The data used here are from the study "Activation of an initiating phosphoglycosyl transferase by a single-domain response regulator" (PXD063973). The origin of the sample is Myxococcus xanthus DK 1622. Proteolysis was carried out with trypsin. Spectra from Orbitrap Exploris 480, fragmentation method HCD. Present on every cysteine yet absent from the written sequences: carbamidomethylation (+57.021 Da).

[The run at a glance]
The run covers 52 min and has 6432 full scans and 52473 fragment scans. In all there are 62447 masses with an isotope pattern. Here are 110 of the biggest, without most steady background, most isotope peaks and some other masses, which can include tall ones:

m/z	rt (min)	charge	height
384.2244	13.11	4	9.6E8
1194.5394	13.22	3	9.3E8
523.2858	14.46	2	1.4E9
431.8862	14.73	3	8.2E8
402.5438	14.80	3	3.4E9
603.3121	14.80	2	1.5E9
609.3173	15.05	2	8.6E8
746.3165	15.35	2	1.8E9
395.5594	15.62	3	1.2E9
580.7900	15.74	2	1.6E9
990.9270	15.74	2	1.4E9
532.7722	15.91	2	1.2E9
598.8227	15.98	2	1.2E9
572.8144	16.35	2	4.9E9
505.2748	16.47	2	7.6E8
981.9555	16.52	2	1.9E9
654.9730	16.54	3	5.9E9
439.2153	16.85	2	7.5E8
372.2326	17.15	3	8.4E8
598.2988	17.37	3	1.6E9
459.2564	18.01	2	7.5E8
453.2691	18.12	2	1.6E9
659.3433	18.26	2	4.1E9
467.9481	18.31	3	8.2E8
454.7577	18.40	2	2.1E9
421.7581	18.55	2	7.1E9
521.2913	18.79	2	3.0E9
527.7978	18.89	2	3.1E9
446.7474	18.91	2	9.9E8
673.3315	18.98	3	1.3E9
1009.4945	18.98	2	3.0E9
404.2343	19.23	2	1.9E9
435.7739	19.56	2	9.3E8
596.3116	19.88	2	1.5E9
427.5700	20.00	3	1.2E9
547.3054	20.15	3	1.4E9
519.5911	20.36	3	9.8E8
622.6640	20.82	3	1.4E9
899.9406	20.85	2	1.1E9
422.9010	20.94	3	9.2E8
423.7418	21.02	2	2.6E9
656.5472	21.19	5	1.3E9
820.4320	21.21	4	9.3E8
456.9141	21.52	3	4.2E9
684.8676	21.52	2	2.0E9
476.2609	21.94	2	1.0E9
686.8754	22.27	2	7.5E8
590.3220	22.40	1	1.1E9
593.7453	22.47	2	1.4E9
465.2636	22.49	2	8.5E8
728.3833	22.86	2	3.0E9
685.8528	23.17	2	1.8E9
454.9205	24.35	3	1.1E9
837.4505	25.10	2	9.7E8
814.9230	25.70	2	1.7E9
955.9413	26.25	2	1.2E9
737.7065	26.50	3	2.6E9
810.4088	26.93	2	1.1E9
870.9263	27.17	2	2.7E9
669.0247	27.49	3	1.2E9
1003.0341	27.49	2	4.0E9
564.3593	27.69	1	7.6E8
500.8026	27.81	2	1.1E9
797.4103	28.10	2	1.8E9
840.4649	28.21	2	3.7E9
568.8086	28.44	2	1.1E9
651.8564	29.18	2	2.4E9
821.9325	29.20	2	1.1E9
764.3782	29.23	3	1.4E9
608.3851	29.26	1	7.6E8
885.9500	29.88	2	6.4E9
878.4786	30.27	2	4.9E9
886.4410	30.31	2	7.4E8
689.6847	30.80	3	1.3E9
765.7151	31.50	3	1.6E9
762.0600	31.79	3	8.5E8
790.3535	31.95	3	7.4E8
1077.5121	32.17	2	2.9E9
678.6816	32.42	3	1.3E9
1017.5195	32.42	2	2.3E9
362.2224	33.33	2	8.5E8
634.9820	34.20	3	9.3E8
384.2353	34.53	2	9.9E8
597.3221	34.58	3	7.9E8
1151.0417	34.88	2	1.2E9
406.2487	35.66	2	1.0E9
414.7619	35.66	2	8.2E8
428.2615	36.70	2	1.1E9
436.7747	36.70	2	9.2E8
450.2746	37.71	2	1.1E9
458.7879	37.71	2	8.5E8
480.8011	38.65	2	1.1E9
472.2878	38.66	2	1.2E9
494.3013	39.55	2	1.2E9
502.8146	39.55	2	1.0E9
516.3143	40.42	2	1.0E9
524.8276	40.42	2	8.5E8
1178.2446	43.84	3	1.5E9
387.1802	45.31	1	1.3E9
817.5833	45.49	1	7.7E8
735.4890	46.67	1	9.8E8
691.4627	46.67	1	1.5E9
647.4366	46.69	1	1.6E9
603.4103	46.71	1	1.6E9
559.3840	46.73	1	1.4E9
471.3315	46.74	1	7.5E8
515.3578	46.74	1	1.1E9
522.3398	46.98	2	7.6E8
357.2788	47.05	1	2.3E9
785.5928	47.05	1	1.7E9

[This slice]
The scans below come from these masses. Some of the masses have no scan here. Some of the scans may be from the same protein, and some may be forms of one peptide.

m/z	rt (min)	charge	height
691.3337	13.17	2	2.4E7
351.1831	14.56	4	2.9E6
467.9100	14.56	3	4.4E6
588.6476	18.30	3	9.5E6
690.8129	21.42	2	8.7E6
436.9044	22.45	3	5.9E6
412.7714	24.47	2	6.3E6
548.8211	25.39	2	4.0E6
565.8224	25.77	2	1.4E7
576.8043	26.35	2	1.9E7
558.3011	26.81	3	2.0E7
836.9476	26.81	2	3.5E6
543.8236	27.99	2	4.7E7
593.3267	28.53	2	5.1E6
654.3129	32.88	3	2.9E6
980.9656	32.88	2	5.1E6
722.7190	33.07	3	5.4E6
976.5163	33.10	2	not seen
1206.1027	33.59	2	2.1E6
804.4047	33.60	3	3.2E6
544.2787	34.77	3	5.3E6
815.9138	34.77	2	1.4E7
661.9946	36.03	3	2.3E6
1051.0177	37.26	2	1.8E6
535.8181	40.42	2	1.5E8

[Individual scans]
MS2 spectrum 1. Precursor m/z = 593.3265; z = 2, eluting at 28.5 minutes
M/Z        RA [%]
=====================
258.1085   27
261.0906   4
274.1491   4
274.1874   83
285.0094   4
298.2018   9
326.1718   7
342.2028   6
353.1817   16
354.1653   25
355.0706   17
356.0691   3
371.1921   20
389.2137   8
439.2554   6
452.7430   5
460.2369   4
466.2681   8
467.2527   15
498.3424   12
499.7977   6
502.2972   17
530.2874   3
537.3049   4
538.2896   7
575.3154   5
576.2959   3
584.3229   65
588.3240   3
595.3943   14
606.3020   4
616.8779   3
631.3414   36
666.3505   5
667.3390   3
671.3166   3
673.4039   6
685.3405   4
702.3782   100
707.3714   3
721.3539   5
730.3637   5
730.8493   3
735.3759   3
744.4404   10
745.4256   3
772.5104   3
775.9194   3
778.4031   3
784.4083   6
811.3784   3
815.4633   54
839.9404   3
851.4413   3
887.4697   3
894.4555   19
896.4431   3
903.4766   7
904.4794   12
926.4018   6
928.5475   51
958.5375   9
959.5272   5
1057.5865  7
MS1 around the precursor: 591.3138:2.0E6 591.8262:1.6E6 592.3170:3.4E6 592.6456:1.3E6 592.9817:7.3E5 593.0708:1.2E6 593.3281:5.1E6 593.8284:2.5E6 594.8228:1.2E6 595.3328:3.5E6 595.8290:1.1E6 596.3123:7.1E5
Assignments:
  274.1874 y2 +VR
  389.2137 y3 +D
  502.2972 y4 +L
  631.3414 y5 +E
  702.3782 y6 +A
  815.4633 y7 +L
  928.5475 y8 +L
  1057.5865 y9 +E
  258.1085 b2 +QE
  371.1921 b3 +L
  353.1817 b3-H2O
  354.1653 b3-NH3
  466.2681 b4-H2O
  467.2527 b4-NH3
  537.3049 b5-H2O
  538.2896 b5-NH3
  666.3505 b6-H2O
  894.4555 b8-H2O
  584.3229 parent-H2O(2+)
First choice: QELLAELDVR (prob. 99%)
Source protein: ATP-dependent protease La (LON) domain protein (MXAN_6852, Q1CXA4)

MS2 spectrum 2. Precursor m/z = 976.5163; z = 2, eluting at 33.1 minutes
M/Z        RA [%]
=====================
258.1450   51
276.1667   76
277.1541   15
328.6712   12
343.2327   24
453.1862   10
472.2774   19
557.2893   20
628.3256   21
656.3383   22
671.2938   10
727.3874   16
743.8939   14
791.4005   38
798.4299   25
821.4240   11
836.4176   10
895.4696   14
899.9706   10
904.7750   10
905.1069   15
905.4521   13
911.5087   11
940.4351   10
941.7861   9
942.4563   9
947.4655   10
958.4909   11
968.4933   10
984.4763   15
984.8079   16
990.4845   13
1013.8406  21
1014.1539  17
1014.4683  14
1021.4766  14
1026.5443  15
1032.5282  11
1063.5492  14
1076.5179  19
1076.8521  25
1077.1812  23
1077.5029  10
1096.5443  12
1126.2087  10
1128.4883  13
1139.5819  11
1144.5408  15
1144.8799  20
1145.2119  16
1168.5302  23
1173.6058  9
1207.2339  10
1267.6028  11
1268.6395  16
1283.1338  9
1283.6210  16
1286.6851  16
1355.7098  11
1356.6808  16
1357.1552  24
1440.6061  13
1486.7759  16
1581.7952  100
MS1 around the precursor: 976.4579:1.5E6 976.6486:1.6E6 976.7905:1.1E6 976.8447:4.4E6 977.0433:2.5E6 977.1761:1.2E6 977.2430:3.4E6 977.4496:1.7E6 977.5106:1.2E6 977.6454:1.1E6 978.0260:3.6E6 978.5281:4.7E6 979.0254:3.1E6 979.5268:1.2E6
Assignments:
  557.2893 y5
  628.3256 y6 +A
  727.3874 y7 +V
  798.4299 y8 +A
  911.5087 y9 +I
  1026.5443 y10 +D
  1355.7098 y13 +SEL
  1581.7952 y15 +PE
  791.4005 y15(2+)
  258.1450 b3 +TVG
  671.2938 internal PESELD
First choice: TVGIPESELDIAVAPMGPR (prob. 99%)
Source protein: CinA-like protein (MXAN_1438, Q1DCC8)

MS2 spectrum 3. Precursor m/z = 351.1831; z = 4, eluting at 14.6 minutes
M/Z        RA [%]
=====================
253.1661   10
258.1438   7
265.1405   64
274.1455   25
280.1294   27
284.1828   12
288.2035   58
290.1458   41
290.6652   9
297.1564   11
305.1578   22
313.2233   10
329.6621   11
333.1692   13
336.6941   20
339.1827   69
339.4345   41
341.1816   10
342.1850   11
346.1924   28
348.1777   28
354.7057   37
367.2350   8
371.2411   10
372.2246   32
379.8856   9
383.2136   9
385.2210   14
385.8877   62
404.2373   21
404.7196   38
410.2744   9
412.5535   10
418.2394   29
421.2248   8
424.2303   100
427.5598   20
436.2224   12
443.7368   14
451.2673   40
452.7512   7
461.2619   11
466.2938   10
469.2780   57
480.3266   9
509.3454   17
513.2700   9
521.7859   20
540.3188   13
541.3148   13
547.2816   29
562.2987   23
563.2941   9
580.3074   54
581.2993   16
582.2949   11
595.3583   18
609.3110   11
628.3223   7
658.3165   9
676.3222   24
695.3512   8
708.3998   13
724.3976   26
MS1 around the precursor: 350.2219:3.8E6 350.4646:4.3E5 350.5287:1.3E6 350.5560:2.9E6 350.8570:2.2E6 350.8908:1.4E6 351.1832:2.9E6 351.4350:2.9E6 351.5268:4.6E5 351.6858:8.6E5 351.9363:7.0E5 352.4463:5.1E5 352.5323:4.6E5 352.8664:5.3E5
Assignments:
  290.1458 y2 +DR
  418.2394 y3 +K
  547.2816 y4 +E
  274.1455 y4(2+)
  676.3222 y5 +E
  443.7368 y7(2+) +PI
  521.7859 y8(2+) +R
  385.8877 y9(3+) +I
  424.2303 y10(3+) +D
  265.1405 y4-H2O(2+)
  658.3165 y5-H2O
  329.6621 y5-H2O(2+)
  513.2700 y8-NH3(2+)
  385.2210 internal DIR
  480.3266 internal IRPI
First choice: MDIRPIEEKDR (prob. 99%)
Source protein: Acetyltransferase (MXAN_5952, Q1CZT4)

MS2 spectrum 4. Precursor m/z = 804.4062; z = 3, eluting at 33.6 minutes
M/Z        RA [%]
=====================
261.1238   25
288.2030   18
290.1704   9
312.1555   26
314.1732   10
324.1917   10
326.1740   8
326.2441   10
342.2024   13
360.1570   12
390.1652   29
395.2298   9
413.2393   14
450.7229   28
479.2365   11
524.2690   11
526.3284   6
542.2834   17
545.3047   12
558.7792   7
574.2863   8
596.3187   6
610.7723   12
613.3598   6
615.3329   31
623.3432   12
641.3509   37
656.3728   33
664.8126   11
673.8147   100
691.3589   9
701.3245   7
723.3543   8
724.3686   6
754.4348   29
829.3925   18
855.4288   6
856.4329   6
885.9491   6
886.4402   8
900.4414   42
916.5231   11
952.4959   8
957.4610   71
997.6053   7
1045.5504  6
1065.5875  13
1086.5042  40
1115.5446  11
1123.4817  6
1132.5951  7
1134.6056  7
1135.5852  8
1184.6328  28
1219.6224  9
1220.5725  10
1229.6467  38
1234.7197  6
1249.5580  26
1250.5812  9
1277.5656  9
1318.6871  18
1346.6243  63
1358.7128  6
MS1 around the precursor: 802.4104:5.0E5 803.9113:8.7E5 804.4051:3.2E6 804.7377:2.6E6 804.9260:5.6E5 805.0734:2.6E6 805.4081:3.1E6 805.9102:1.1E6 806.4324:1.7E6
Assignments:
  288.2030 y2 +LR
  545.3047 y4 +EQ
  900.4414 y7 +PEE
  450.7229 y7(2+)
  957.4610 y8 +G
  479.2365 y8(2+)
  1086.5042 y9 +E
  1249.5580 y10 +Y
  1346.6243 y11 +P
  673.8147 y11(2+)
  723.3543 y12(2+) +V
  829.3925 y14(2+) +PD
  342.2024 b3 +EVL
  413.2393 b4 +A
  542.2834 b5 +E
  641.3509 b6 +V
  754.4348 b7 +L
  1065.5875 b10 +PDV
  664.8126 y11-H2O(2+)
  324.1917 b3-H2O
  395.2298 b4-H2O
  524.2690 b5-H2O
  623.3432 b6-H2O
  613.3598 a6
  261.1238 internal PY
  312.1555 internal PDV
  314.1732 internal LAE
  326.1740 internal LPD
  390.1652 internal PYE
First choice: EVLAEVLPDVPYEGPEEEQLR (prob. 99%)
Source protein: ATP-dependent protease La (LON) domain protein (MXAN_6852, Q1CXA4)

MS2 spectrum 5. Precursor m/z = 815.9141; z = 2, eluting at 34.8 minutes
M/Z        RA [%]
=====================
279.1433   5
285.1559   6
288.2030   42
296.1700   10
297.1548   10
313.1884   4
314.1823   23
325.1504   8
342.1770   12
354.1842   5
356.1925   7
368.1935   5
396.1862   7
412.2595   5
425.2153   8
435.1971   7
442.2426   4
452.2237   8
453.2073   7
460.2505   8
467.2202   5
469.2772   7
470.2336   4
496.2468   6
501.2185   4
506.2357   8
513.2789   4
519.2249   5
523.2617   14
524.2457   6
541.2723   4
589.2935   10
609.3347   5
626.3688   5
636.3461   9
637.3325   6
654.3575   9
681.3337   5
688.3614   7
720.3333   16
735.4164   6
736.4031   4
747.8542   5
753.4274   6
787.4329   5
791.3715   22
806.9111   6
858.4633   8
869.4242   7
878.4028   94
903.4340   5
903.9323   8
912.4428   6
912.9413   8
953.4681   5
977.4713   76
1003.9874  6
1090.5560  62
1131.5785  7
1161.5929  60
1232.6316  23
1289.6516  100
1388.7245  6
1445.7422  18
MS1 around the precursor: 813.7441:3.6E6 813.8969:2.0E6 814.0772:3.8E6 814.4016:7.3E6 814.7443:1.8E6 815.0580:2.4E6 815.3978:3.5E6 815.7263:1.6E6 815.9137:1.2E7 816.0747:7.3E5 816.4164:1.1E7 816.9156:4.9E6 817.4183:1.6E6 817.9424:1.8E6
Assignments:
  288.2030 y2 +LR
  460.2505 y4 +GD
  589.2935 y5 +E
  720.3333 y6 +M
  791.3715 y7 +A
  878.4028 y8 +S
  977.4713 y9 +V
  1090.5560 y10 +L
  1161.5929 y11 +A
  1232.6316 y12 +A
  1289.6516 y13 +G
  1388.7245 y14 +V
  1445.7422 y15 +G
  342.1770 b4
  470.2336 b6 +GA
  541.2723 b7 +A
  654.3575 b8 +L
  753.4274 b9 +V
  442.2426 y4-H2O
  325.1504 b4-NH3
  452.2237 b6-H2O
  453.2073 b6-NH3
  523.2617 b7-H2O
  524.2457 b7-NH3
  636.3461 b8-H2O
  637.3325 b8-NH3
  735.4164 b9-H2O
  736.4031 b9-NH3
  314.1823 a4
  513.2789 a7
  806.9111 parent-H2O(2+)
  285.1559 internal QGV
  313.1884 internal GAAL
First choice: GQGVGAALVSAMEGDLR (prob. 99%)
Source protein: Acetyltransferase (MXAN_5952, Q1CZT4)

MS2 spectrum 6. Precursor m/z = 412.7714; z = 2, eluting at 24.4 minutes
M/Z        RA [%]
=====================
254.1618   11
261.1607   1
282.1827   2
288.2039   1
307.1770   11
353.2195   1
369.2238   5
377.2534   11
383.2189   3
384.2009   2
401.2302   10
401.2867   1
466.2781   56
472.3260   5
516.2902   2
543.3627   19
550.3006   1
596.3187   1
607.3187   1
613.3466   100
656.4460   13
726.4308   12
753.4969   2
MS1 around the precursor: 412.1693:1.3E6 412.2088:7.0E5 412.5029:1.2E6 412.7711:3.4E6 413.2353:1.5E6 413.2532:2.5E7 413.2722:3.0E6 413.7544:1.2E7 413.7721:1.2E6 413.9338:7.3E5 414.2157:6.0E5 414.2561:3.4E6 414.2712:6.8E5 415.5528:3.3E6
Assignments:
  288.2039 y2 +IR
  401.2867 y3 +L
  472.3260 y4 +A
  543.3627 y5 +A
  656.4460 y6 +I
  753.4969 y7 +P
  377.2534 y7(2+)
  282.1827 b3 +API
  353.2195 b4 +A
First choice: APIAALIR (prob. 99%)
Source protein: Acetyltransferase (MXAN_5952, Q1CZT4)

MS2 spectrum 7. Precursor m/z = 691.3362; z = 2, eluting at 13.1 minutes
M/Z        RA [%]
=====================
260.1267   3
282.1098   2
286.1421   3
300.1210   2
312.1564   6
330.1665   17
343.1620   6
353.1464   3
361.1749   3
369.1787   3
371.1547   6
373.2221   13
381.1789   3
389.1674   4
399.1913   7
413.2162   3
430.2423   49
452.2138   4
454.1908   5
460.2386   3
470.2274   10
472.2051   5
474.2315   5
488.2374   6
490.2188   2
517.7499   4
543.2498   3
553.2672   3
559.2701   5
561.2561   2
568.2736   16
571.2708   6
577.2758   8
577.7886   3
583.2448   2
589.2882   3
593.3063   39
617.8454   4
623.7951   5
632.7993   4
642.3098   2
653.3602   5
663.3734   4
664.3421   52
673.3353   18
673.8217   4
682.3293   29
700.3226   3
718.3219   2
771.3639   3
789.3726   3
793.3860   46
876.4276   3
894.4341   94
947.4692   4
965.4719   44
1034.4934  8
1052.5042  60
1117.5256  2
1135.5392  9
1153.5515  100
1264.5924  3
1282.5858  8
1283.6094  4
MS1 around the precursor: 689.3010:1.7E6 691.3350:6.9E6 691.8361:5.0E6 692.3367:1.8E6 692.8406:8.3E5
Assignments:
  373.2221 y3 +PTR
  430.2423 y4 +G
  593.3063 y5 +Y
  664.3421 y6 +A
  793.3860 y7 +E
  894.4341 y8 +T
  965.4719 y9 +A
  1052.5042 y10 +S
  1153.5515 y11 +T
  577.2758 y11(2+)
  1282.5858 y12 +E
  330.1665 b3 +VET
  488.2374 b5 +SA
  589.2882 b6 +T
  718.3219 b7 +E
  789.3726 b8 +A
  413.2162 y4-NH3
  876.4276 y8-H2O
  947.4692 y9-H2O
  474.2315 y9-H2O(2+)
  1034.4934 y10-H2O
  517.7499 y10-H2O(2+)
  1135.5392 y11-H2O
  568.2736 y11-H2O(2+)
  1264.5924 y12-H2O
  632.7993 y12-H2O(2+)
  312.1564 b3-H2O
  399.1913 b4-H2O
  470.2274 b5-H2O
  571.2708 b6-H2O
  700.3226 b7-H2O
  460.2386 a5
  682.3293 parent-H2O(2+)
  260.1267 internal TSA
  361.1749 internal TSAT
  389.1674 internal ETSA
First choice: VETSATEAYGPTR (prob. 99%)
Source protein: Acetyltransferase (MXAN_5952, Q1CZT4)

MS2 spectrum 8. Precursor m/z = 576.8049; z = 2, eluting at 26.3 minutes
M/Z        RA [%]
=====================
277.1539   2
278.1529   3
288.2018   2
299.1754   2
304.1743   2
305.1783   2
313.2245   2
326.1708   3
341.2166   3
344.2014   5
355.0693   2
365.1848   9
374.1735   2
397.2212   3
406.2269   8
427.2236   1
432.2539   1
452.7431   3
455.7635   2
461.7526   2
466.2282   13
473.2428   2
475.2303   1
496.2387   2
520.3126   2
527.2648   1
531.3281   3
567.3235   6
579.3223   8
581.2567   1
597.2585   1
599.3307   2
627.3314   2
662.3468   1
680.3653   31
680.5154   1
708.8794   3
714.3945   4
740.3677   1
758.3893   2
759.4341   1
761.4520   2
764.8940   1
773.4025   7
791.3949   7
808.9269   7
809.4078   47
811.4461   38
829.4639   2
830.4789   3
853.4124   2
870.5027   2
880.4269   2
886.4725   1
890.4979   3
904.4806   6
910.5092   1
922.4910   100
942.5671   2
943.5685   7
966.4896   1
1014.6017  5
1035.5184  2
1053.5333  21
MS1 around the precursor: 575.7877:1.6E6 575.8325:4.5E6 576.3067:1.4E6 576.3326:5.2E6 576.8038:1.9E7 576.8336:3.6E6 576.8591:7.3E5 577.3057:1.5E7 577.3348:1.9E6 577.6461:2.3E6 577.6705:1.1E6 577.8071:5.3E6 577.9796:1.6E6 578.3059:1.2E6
Assignments:
  278.1529 y2 +MK
  365.1848 y3 +S
  466.2282 y4 +T
  579.3223 y5 +L
  680.3653 y6 +T
  809.4078 y7 +E
  922.4910 y8 +L
  461.7526 y8(2+)
  1053.5333 y9 +M
  527.2648 y9(2+)
  344.2014 b3 +VML
  473.2428 b4 +E
  662.3468 y6-H2O
  791.3949 y7-H2O
  904.4806 y8-H2O
  452.7431 y8-H2O(2+)
  1035.5184 y9-H2O
  374.1735 internal MLE
First choice: VMLETLTSMK (prob. 99%)
Source protein: Delta-aminolevulinic acid dehydratase (hemB, Q1D4Z5)

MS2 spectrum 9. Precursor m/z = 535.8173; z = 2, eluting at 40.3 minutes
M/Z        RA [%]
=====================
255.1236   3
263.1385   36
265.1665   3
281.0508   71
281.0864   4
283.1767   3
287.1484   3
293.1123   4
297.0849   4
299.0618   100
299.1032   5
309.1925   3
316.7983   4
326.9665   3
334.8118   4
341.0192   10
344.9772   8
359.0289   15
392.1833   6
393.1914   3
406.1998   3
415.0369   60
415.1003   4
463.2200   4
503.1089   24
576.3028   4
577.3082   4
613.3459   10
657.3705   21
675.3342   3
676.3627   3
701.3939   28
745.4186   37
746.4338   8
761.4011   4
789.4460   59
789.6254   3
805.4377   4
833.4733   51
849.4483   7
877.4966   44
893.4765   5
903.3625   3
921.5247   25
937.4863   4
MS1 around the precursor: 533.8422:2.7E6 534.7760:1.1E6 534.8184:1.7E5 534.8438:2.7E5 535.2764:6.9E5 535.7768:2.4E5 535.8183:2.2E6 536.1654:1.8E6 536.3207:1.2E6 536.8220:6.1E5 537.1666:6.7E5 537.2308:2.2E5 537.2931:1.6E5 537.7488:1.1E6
Assignments: none
First choice: unknown

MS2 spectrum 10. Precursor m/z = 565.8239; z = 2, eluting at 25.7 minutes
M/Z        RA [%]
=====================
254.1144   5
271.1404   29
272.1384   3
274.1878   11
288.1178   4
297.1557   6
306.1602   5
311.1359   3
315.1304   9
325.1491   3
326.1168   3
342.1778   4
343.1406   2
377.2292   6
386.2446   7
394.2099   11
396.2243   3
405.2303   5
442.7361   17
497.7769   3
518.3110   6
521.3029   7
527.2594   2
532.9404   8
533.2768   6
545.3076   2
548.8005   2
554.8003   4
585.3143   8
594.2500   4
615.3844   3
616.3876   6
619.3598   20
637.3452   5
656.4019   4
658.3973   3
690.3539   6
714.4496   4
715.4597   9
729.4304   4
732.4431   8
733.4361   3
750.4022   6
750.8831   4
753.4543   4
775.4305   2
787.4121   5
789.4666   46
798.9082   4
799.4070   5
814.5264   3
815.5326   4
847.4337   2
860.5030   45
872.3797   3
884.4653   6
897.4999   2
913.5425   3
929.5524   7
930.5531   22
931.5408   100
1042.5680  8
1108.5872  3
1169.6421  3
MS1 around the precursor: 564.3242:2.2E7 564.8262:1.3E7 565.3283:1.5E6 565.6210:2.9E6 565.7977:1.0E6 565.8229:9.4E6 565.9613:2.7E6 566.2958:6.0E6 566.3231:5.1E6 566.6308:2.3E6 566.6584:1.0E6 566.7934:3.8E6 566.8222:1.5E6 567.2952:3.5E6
Assignments:
  306.1602 y2 +MR
  405.2303 y3 +V
  518.3110 y4 +L
  619.3598 y5 +T
  732.4431 y6 +L
  789.4666 y7 +G
  860.5030 y8 +A
  931.5408 y9 +A
  271.1404 b3 +AQA
  342.1778 b4 +A
  1042.5680 y10-NH3
  521.3029 y10-H2O(2+)
  254.1144 b3-NH3
  325.1491 b4-NH3
First choice: AQAAGLTLVMR (prob. 99%)
Source protein: Thioredoxin domain protein (MXAN_6602, Q1CY02)

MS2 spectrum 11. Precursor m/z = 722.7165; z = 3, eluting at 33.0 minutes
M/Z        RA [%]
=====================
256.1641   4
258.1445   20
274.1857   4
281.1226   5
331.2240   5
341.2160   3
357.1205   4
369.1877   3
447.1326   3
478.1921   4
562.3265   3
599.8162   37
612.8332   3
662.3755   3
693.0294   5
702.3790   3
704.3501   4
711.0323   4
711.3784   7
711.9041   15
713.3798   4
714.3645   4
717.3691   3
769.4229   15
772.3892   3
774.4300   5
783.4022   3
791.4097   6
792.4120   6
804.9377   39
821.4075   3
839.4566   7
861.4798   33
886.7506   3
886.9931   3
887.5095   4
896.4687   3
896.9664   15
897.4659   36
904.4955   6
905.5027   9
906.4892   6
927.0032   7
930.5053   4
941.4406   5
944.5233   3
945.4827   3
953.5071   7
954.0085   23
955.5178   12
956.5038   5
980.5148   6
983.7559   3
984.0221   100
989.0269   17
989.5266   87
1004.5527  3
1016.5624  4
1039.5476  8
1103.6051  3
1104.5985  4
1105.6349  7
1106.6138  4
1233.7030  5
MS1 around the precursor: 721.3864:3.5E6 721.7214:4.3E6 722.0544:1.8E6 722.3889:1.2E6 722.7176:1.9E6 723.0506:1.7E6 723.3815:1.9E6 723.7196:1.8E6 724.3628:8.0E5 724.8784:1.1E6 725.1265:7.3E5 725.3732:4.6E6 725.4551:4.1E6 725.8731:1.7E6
Assignments:
  331.2240 y2 +RR
  783.4022 y6
  612.8332 y11(2+)
  662.3755 y12(2+) +V
  711.9041 y13(2+) +V
  769.4229 y14(2+) +D
  804.9377 y15(2+) +A
  861.4798 y16(2+) +L
  927.0032 y17(2+) +M
  955.5178 y18(2+) +G
  984.0221 y19(2+) +G
  1039.5476 y20-NH3(2+)
  258.1445 internal VAS
First choice: AQGGMLADVVASAVIPEPERR (prob. 99%)
Source protein: ATP-dependent protease La (LON) domain protein (MXAN_6852, Q1CXA4)

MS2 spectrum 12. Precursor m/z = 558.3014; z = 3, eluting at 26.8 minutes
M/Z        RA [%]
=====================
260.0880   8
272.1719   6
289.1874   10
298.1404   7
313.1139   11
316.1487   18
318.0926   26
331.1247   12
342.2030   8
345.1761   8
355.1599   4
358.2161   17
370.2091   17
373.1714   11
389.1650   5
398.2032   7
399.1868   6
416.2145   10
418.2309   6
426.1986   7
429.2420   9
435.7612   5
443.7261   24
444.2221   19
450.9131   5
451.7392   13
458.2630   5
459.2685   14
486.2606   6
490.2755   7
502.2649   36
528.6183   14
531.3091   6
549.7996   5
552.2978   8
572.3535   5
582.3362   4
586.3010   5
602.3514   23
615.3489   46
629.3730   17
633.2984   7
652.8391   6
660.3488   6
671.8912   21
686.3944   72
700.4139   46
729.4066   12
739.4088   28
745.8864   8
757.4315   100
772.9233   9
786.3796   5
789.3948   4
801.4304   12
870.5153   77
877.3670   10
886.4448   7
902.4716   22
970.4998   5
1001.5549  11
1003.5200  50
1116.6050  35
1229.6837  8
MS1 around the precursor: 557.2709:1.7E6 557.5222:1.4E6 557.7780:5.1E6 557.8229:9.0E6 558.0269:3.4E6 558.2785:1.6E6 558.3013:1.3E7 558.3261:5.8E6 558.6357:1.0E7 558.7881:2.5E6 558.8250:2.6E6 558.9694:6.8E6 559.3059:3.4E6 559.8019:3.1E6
Assignments:
  289.1874 y3 +AAK
  418.2309 y4 +E
  531.3091 y5 +L
  602.3514 y6 +A
  739.4088 y7 +H
  370.2091 y7(2+)
  902.4716 y8 +Y
  451.7392 y8(2+)
  1003.5200 y9 +T
  502.2649 y9(2+)
  1116.6050 y10 +I
  1229.6837 y11 +I
  615.3489 y11(2+)
  671.8912 y12(2+) +L
  729.4066 y13(2+) +D
  772.9233 y14(2+) +S
  801.4304 y15(2+) +G
  331.1247 b4
  549.7996 y10-H2O(2+)
  313.1139 b4-H2O
  426.1986 b5-H2O
  552.2978 parent-H2O(3+)
  260.0880 internal GSD
  298.1404 internal SDL-H2O
  316.1487 internal SDL
  342.2030 internal DLI
  373.1714 internal GSDL
First choice: AGSDLIITYHALEAAK (prob. 99%)
Source protein: Delta-aminolevulinic acid dehydratase (hemB, Q1D4Z5)

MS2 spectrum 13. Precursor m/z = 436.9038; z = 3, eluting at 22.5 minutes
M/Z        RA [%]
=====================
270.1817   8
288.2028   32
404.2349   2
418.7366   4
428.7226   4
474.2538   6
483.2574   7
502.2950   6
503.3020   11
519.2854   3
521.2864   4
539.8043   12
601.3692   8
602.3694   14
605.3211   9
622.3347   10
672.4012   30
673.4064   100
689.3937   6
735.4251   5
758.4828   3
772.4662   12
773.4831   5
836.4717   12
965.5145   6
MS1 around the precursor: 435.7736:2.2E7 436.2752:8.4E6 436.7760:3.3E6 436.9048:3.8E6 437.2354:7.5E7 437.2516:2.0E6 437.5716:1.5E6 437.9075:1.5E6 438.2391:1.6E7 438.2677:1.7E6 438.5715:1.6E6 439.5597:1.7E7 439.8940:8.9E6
Compared with scan 8, the neutral mass is about 156.09 Da heavier. Moved by the same mass: scan 8's y3 to 521.2864 (y4 here), y4 to 622.3347 (y5 here), y5 to 735.4251 (y6 here), y6 to 836.4717 (y7 here), y7 to 965.5145 (y8 here).
Assignments:
  521.2864 y4
  622.3347 y5 +T
  735.4251 y6 +L
  836.4717 y7 +T
  418.7366 y7(2+)
  965.5145 y8 +E
  483.2574 y8(2+)
  539.8043 y9(2+) +L
  605.3211 y10(2+) +M
  474.2538 y8-H2O(2+)
First choice: VMLETLTSMKR (prob. 99%)
Source protein: Delta-aminolevulinic acid dehydratase (hemB, Q1D4Z5)

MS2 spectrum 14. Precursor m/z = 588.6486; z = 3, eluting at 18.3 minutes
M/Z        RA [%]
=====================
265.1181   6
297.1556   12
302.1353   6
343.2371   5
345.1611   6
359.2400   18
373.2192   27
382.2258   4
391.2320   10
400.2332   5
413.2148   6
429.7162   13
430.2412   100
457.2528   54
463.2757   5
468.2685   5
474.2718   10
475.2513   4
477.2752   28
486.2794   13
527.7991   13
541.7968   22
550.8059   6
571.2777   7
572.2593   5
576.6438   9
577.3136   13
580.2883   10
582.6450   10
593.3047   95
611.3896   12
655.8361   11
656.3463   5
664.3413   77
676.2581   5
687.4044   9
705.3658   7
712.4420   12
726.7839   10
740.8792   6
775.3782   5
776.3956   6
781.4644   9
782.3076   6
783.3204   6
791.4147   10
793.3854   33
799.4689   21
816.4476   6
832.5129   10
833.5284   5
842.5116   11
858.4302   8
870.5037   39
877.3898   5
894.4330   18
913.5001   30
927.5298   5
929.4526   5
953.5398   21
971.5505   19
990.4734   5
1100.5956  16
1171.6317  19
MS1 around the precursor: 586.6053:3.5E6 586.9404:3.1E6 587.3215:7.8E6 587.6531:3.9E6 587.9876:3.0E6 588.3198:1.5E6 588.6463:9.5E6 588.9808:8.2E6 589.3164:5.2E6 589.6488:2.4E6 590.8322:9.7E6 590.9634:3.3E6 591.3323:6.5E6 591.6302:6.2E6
Compared with scan 7, this peptide measures about 382.27 Da heavier. Shared peaks include scan 7's y3, y4, y5, y6, y7 and y8. Shifted by that mass: scan 7's b3 to 712.4420 (b6 here), b5 to 870.5037 (b8 here), b6 to 971.5505 (b9 here), b7 to 1100.5956 (b10 here), b8 to 1171.6317 (b11 here).
Assignments:
  373.2192 y3 +PTR
  430.2412 y4 +G
  593.3047 y5 +Y
  297.1556 y5(2+)
  664.3413 y6 +A
  793.3854 y7 +E
  894.4330 y8 +T
  611.3896 b5
  712.4420 b6 +T
  799.4689 b7 +S
  400.2332 b7(2+)
  870.5037 b8 +A
  971.5505 b9 +T
  486.2794 b9(2+)
  1100.5956 b10 +E
  550.8059 b10(2+)
  1171.6317 b11 +A
  413.2148 y4-NH3
  775.3782 y7-H2O
  781.4644 b7-H2O
  391.2320 b7-H2O(2+)
  953.5398 b9-H2O
  477.2752 b9-H2O(2+)
  541.7968 b10-H2O(2+)
  577.3136 b11-H2O(2+)
  842.5116 a8
  582.6450 parent-H2O(3+)
  302.1353 internal ATE
First choice: LIRVETSATEAYGPTR (prob. 99%)
Source protein: Acetyltransferase (MXAN_5952, Q1CZT4)

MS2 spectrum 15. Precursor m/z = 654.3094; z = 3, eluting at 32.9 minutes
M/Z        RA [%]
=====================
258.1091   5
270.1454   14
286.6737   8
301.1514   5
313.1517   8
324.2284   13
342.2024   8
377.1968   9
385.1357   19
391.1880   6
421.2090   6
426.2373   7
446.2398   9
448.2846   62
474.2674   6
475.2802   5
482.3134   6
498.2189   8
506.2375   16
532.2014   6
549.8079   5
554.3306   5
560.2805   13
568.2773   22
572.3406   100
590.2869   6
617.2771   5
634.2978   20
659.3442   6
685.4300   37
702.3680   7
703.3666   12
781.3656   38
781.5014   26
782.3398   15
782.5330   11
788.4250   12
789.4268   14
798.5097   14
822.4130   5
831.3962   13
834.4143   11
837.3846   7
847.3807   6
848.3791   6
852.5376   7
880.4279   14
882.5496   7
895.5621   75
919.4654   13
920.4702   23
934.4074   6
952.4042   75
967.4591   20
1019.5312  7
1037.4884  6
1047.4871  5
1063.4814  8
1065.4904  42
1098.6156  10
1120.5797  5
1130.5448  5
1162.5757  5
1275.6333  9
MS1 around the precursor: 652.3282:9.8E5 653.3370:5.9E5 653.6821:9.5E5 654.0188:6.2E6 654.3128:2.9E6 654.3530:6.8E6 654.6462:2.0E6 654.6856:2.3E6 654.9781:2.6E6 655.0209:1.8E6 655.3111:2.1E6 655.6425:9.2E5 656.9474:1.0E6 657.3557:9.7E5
Assignments:
  377.1968 y3 +AMR
  506.2375 y4 +E
  634.2978 y5 +Q
  781.3656 y6 +F
  391.1880 y6(2+)
  880.4279 y7 +V
  967.4591 y8 +S
  1130.5448 y9 +Y
  446.2398 b4
  702.3680 b7 +GAQ
  831.3962 b8 +E
  617.2771 y5-NH3
  1063.4814 b10-H2O
  1162.5757 b11-H2O
First choice: FGLQGAQEYSVFQEAMR (prob. 99%)
Source protein: Thioredoxin domain protein (MXAN_6602, Q1CY02)
Likely interfering peptide: KYEFPGDDIPIIPGSALK, charge 3, m/z 654.02; its peaks: b3 421.2090, b4 568.2773, y6 572.3406, y8 798.5097, y9 895.5621, b8 952.4042, b9 1065.4904, b11 1275.6333

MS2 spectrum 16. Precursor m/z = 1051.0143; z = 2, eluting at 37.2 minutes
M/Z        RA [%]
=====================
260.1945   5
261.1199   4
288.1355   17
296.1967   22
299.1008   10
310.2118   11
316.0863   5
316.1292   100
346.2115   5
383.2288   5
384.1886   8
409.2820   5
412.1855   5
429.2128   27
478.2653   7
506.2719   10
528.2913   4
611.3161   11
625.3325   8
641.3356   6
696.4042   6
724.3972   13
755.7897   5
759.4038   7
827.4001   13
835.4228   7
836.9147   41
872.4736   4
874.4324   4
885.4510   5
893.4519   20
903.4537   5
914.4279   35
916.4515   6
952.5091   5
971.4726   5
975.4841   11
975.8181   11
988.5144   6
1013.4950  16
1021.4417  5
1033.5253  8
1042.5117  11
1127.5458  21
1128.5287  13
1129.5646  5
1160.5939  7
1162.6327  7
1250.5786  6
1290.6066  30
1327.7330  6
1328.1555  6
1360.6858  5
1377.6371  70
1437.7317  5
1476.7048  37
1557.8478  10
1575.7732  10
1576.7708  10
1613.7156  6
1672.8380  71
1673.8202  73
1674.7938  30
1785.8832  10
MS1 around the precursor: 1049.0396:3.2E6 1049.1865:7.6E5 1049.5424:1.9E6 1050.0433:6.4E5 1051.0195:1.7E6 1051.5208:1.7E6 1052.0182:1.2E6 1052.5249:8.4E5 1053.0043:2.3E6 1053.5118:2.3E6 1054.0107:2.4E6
Assignments:
  260.1945 y2 +LK
  478.2653 y4 +SM
  641.3356 y5 +Y
  827.4001 y7 +GE
  914.4279 y8 +S
  1013.4950 y9 +V
  1127.5458 y10 +N
  1290.6066 y11 +Y
  1377.6371 y12 +S
  1476.7048 y13 +V
  1575.7732 y14 +V
  1672.8380 y15 +P
  836.9147 y15(2+)
  1785.8832 y16 +L
  893.4519 y16(2+)
  316.1292 b2 +WE
  429.2128 b3 +L
  625.3325 b5 +PV
  724.3972 b6 +V
  288.1355 a2
  696.4042 a6
  1042.5117 parent-NH3(2+)
  296.1967 internal PVV
  310.2118 internal LPV
  383.2288 internal PVVS
  409.2820 internal LPVV
  1576.7708 y14 13C
First choice: WELPVVSYNVSGEYSMLK (prob. 99%)
Source protein: Delta-aminolevulinic acid dehydratase (hemB, Q1D4Z5)

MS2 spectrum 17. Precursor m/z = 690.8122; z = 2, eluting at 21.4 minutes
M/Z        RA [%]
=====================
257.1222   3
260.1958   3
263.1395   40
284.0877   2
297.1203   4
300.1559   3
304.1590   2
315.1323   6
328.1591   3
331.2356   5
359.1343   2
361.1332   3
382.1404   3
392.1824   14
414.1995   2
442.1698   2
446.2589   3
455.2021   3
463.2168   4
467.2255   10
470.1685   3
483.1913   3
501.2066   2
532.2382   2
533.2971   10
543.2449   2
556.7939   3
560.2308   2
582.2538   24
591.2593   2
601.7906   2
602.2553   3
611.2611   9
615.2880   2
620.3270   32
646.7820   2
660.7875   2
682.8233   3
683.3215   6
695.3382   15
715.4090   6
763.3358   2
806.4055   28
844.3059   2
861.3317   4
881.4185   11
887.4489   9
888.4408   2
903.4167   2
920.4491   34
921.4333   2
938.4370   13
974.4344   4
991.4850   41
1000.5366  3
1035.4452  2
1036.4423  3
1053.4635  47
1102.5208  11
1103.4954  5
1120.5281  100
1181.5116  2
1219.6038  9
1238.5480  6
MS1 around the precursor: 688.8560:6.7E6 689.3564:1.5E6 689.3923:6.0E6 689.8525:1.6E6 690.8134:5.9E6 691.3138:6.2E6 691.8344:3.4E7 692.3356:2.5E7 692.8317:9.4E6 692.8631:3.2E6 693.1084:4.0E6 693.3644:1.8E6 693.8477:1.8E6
Assignments:
  304.1590 y2 +ER
  467.2255 y3 +Y
  582.2538 y4 +D
  695.3382 y5 +I
  881.4185 y6 +W
  938.4370 y7 +G
  1053.4635 y8 +N[Deamidated]
  1181.5116 y9 +Q
  591.2593 y9(2+)
  1238.5480 y10 +G
  328.1591 b4
  1035.4452 y8-H2O
  1036.4423 y8-NH3
  611.2611 y10-NH3(2+)
  646.7820 y11-NH3(2+)
  483.1913 b6-NH3
  257.1222 internal AGQ
  359.1343 internal N[Deamidated]GW
  392.1824 internal IDY
First choice: AAGQN[Deamidated]GWIDYER (prob. 99%)
Source protein: Delta-aminolevulinic acid dehydratase (hemB, Q1D4Z5)

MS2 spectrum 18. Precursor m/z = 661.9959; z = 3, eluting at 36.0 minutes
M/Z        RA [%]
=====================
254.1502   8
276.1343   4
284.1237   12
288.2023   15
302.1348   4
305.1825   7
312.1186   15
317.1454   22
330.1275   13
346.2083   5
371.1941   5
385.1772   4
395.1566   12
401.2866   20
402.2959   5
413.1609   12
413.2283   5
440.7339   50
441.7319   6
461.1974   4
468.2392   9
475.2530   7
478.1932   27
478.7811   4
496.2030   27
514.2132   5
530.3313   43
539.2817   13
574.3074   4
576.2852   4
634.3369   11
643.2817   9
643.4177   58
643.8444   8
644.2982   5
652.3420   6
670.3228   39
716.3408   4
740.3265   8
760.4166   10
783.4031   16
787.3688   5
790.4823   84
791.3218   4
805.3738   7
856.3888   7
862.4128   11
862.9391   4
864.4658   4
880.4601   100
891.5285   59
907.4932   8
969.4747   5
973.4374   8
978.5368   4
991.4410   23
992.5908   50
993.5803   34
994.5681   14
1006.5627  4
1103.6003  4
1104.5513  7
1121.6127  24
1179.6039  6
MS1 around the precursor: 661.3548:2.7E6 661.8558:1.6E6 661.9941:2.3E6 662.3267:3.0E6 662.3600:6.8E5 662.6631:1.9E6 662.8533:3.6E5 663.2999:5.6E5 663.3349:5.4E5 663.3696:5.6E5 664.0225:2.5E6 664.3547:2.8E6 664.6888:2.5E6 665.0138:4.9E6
Assignments:
  305.1825 y3 +SAK
  539.2817 y5 +AY
  670.3228 y6 +M
  783.4031 y7 +I
  880.4601 y8 +P
  440.7339 y8(2+)
  1179.6039 y11 +GEL
  371.1941 b4
  805.3738 b8
  991.4410 b10 +GE
  856.3888 y16-NH3(2+)
  787.3688 b8-H2O
  973.4374 b10-H2O
  576.2852 internal PIMAY
First choice: AALDETGFGELPIMAYSAK (prob. 99%)
Source protein: Delta-aminolevulinic acid dehydratase (hemB, Q1D4Z5)
Likely interfering peptide: EAETTFLELLR, charge 2, m/z 661.36; its peaks: y2 288.2023, b3 330.1275, y3 401.2866, y4 530.3313, y5 643.4177, y6 790.4823, y7 891.5285

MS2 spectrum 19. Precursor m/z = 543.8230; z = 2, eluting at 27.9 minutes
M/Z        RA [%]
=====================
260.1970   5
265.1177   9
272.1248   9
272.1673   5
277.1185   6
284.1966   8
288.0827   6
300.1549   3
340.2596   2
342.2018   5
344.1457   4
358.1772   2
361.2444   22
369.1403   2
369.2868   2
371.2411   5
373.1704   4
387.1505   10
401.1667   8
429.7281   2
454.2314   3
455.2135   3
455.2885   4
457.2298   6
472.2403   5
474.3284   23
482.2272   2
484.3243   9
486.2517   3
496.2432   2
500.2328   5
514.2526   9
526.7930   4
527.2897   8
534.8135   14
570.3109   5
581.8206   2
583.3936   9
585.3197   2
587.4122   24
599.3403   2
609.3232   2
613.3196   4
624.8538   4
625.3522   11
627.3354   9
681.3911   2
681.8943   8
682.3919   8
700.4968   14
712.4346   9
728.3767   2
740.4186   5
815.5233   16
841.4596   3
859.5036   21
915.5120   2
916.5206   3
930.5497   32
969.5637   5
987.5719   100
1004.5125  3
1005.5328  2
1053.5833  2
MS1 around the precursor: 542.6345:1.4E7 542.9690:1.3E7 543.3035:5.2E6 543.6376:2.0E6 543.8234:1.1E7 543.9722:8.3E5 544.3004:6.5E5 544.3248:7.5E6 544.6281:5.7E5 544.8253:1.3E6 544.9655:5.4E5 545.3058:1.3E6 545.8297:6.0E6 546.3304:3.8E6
Assignments:
  361.2444 y3 +LTK
  474.3284 y4 +I
  587.4122 y5 +I
  700.4968 y6 +L
  815.5233 y7 +D
  930.5497 y8 +D
  987.5719 y9 +G
  272.1248 b3 +VGD
  387.1505 b4 +D
  500.2328 b5 +L
  613.3196 b6 +I
  969.5637 y9-H2O
  369.1403 b4-H2O
  482.2272 b5-H2O
  472.2403 a5
  585.3197 a6
  534.8135 parent-H2O(2+)
  288.0827 internal GDD
  340.2596 internal LII
  342.2018 internal DLI
  344.1457 internal DDL
  401.1667 internal GDDL
  455.2885 internal DLII
  457.2298 internal DDLI
First choice: VGDDLIILTK (prob. 99%)
Source protein: Acetyltransferase (MXAN_5952, Q1CZT4)

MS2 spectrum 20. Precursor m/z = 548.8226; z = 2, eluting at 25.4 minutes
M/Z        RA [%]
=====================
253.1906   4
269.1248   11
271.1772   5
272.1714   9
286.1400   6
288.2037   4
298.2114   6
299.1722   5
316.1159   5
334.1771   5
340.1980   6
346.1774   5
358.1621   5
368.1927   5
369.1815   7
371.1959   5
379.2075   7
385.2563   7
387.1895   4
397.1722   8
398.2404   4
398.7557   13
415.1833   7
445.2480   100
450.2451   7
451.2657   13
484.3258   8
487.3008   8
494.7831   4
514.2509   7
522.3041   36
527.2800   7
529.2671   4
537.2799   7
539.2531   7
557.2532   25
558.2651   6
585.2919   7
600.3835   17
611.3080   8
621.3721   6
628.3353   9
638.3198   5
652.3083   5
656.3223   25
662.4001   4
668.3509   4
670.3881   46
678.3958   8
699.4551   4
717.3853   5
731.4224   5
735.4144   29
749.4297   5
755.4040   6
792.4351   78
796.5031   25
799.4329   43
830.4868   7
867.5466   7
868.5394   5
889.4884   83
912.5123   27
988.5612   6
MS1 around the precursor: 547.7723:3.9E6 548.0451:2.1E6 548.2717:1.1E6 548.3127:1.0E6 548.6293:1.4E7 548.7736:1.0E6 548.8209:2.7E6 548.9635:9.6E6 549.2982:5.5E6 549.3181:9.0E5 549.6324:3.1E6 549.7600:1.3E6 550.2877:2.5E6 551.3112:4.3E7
Assignments:
  272.1714 y2 +PR
  385.2563 y3 +L
  484.3258 y4 +V
  670.3881 y6 +GE
  799.4329 y7 +E
  912.5123 y8 +L
  298.2114 b3 +ALL
First choice: ALLEGEVLPR (prob. 99%)
Source protein: CinA-like protein (MXAN_1438, Q1DCC8)
Likely interfering peptide: AAVEEGVVPGGGVAYIR, charge 3, m/z 548.63; its peaks: y2 288.2037, y3 451.2657, y4 522.3041, b6 557.2532, y5 621.3721, b7 656.3223, y6 678.3958, y7 735.4144, y8 792.4351, y9 889.4884, y10 988.5612

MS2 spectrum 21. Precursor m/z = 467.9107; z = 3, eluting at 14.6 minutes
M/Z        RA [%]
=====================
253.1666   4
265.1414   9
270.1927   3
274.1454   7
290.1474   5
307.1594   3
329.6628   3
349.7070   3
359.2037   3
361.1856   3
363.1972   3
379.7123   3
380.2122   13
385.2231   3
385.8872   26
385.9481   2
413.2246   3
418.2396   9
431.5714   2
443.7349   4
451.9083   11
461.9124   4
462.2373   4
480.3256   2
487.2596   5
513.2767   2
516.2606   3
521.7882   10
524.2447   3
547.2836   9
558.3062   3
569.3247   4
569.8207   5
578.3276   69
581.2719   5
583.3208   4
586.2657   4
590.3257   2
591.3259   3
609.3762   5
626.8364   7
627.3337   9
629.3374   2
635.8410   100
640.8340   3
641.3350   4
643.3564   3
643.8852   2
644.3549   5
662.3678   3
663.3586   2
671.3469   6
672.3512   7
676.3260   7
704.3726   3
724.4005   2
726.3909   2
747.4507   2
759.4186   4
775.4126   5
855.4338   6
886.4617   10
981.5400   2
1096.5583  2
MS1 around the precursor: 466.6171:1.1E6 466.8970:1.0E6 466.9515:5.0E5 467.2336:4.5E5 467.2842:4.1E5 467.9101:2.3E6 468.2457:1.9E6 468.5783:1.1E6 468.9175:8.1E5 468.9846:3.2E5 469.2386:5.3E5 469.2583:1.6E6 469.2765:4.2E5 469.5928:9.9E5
The same neutral mass as scan 3, at another charge and at about the same time. The peaks in common include scan 3's y2, y3, y4, y4(2+), y5, y7(2+), y8(2+) and y9(3+).
Assignments:
  290.1474 y2 +DR
  418.2396 y3 +K
  547.2836 y4 +E
  274.1454 y4(2+)
  676.3260 y5 +E
  886.4617 y7 +PI
  443.7349 y7(2+)
  521.7882 y8(2+) +R
  578.3276 y9(2+) +I
  385.8872 y9(3+)
  635.8410 y10(2+) +D
  516.2606 b4
  307.1594 b5(2+) +P
  726.3909 b6 +I
  855.4338 b7 +E
  265.1414 y4-H2O(2+)
  329.6628 y5-H2O(2+)
  513.2767 y8-NH3(2+)
  569.3247 y9-H2O(2+)
  626.8364 y10-H2O(2+)
  627.3337 y10-NH3(2+)
  462.2373 parent-NH3(3+)
  270.1927 internal IR
  480.3256 internal IRPI
First choice: MDIRPIEEKDR (prob. 99%)
Source protein: Acetyltransferase (MXAN_5952, Q1CZT4)

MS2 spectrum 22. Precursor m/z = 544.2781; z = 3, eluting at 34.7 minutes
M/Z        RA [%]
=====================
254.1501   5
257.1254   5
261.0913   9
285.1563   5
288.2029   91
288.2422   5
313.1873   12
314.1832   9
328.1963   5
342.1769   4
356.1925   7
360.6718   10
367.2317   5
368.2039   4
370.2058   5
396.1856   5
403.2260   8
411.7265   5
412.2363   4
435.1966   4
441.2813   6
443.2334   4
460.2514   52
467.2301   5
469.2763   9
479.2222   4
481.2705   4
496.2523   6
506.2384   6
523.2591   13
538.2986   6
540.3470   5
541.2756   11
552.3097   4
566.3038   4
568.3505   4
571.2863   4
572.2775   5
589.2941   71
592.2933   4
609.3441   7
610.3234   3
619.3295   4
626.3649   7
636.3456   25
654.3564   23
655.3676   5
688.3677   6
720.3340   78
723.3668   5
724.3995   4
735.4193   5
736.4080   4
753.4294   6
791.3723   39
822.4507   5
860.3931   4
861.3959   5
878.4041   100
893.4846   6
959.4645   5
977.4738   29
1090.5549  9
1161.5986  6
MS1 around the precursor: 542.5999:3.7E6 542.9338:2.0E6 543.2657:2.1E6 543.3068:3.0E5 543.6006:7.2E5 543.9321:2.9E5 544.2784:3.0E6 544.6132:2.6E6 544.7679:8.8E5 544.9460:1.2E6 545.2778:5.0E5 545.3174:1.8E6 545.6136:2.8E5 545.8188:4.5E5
The same neutral mass as scan 5, in a different charge state and at about the same time. The peaks in common include scan 5's y4, y5, y6, y7, y8, y9, y10 and y11.
Assignments:
  288.2029 y2 +LR
  403.2260 y3 +D
  460.2514 y4 +G
  589.2941 y5 +E
  720.3340 y6 +M
  360.6718 y6(2+)
  791.3723 y7 +A
  396.1856 y7(2+)
  878.4041 y8 +S
  977.4738 y9 +V
  1090.5549 y10 +L
  1161.5986 y11 +A
  342.1769 b4
  541.2756 b7 +GAA
  654.3564 b8 +L
  753.4294 b9 +V
  571.2863 y5-H2O
  860.3931 y8-H2O
  959.4645 y9-H2O
  523.2591 b7-H2O
  636.3456 b8-H2O
  735.4193 b9-H2O
  822.4507 b10-H2O
  893.4846 b11-H2O
  314.1832 a4
  626.3649 a8
  261.0913 internal ME
  285.1563 internal QGV
  313.1873 internal GAAL
First choice: GQGVGAALVSAMEGDLR (prob. 99%)
Source protein: Acetyltransferase (MXAN_5952, Q1CZT4)

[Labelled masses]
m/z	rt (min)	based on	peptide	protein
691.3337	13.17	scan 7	VETSATEAYGPTR	Acetyltransferase (Q1CZT4)
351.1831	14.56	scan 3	MDIRPIEEKDR	Acetyltransferase (Q1CZT4)
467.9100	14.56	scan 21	MDIRPIEEKDR	Acetyltransferase (Q1CZT4)
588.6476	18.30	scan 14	LIRVETSATEAYGPTR	Acetyltransferase (Q1CZT4)
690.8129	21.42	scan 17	AAGQN[Deamidated]GWIDYER	hemB
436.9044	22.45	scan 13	VMLETLTSMKR	hemB
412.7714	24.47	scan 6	APIAALIR	Acetyltransferase (Q1CZT4)
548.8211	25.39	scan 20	ALLEGEVLPR	MXAN_1438
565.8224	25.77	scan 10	AQAAGLTLVMR	Thioredoxin domain protein (Q1CY02)
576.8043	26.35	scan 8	VMLETLTSMK	hemB
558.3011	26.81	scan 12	AGSDLIITYHALEAAK	hemB
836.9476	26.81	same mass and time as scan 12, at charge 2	AGSDLIITYHALEAAK	hemB
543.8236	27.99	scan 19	VGDDLIILTK	Acetyltransferase (Q1CZT4)
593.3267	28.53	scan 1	QELLAELDVR	ATP-dependent protease La (LON) domain protein (Q1CXA4)
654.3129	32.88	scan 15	FGLQGAQEYSVFQEAMR	Thioredoxin domain protein (Q1CY02)
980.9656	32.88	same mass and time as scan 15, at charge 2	FGLQGAQEYSVFQEAMR	Thioredoxin domain protein (Q1CY02)
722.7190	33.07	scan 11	AQGGMLADVVASAVIPEPERR	ATP-dependent protease La (LON) domain protein (Q1CXA4)
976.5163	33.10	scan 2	TVGIPESELDIAVAPMGPR	MXAN_1438
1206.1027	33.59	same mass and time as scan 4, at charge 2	EVLAEVLPDVPYEGPEEEQLR	ATP-dependent protease La (LON) domain protein (Q1CXA4)
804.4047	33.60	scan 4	EVLAEVLPDVPYEGPEEEQLR	ATP-dependent protease La (LON) domain protein (Q1CXA4)
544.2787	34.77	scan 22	GQGVGAALVSAMEGDLR	Acetyltransferase (Q1CZT4)
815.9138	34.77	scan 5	GQGVGAALVSAMEGDLR	Acetyltransferase (Q1CZT4)
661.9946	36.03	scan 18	AALDETGFGELPIMAYSAK	hemB
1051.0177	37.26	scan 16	WELPVVSYNVSGEYSMLK	hemB
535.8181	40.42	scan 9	likely an ethoxylated polymer, one of a series with steps of C2H4O	-

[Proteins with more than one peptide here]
- Scans 1, 4 and 11: 3 peptides of ATP-dependent protease La (LON) domain protein (MXAN_6852, Q1CXA4). These scans cover residues 119-139 and 164-194 of its 221 residues.
- Scans 2 and 20: 2 peptides of CinA-like protein (MXAN_1438, Q1DCC8). These scans cover residues 158-167 and 188-206 of its 421 residues.
- Scans 3, 5, 6, 7, 14, 19, 21 and 22: 6 peptides of Acetyltransferase (MXAN_5952, Q1CZT4). These scans cover residues 1-19, 87-103, 109-124 and 144-153 of its 155 residues.
- Scans 8, 12, 13, 16, 17 and 18: 6 peptides of Delta-aminolevulinic acid dehydratase (hemB, Q1D4Z5). These scans cover residues 190-208 and 277-333 of its 335 residues.
- Scans 10 and 15: 2 peptides of Thioredoxin domain protein (MXAN_6602, Q1CY02). These scans cover residues 85-95 and 192-208 of its 218 residues.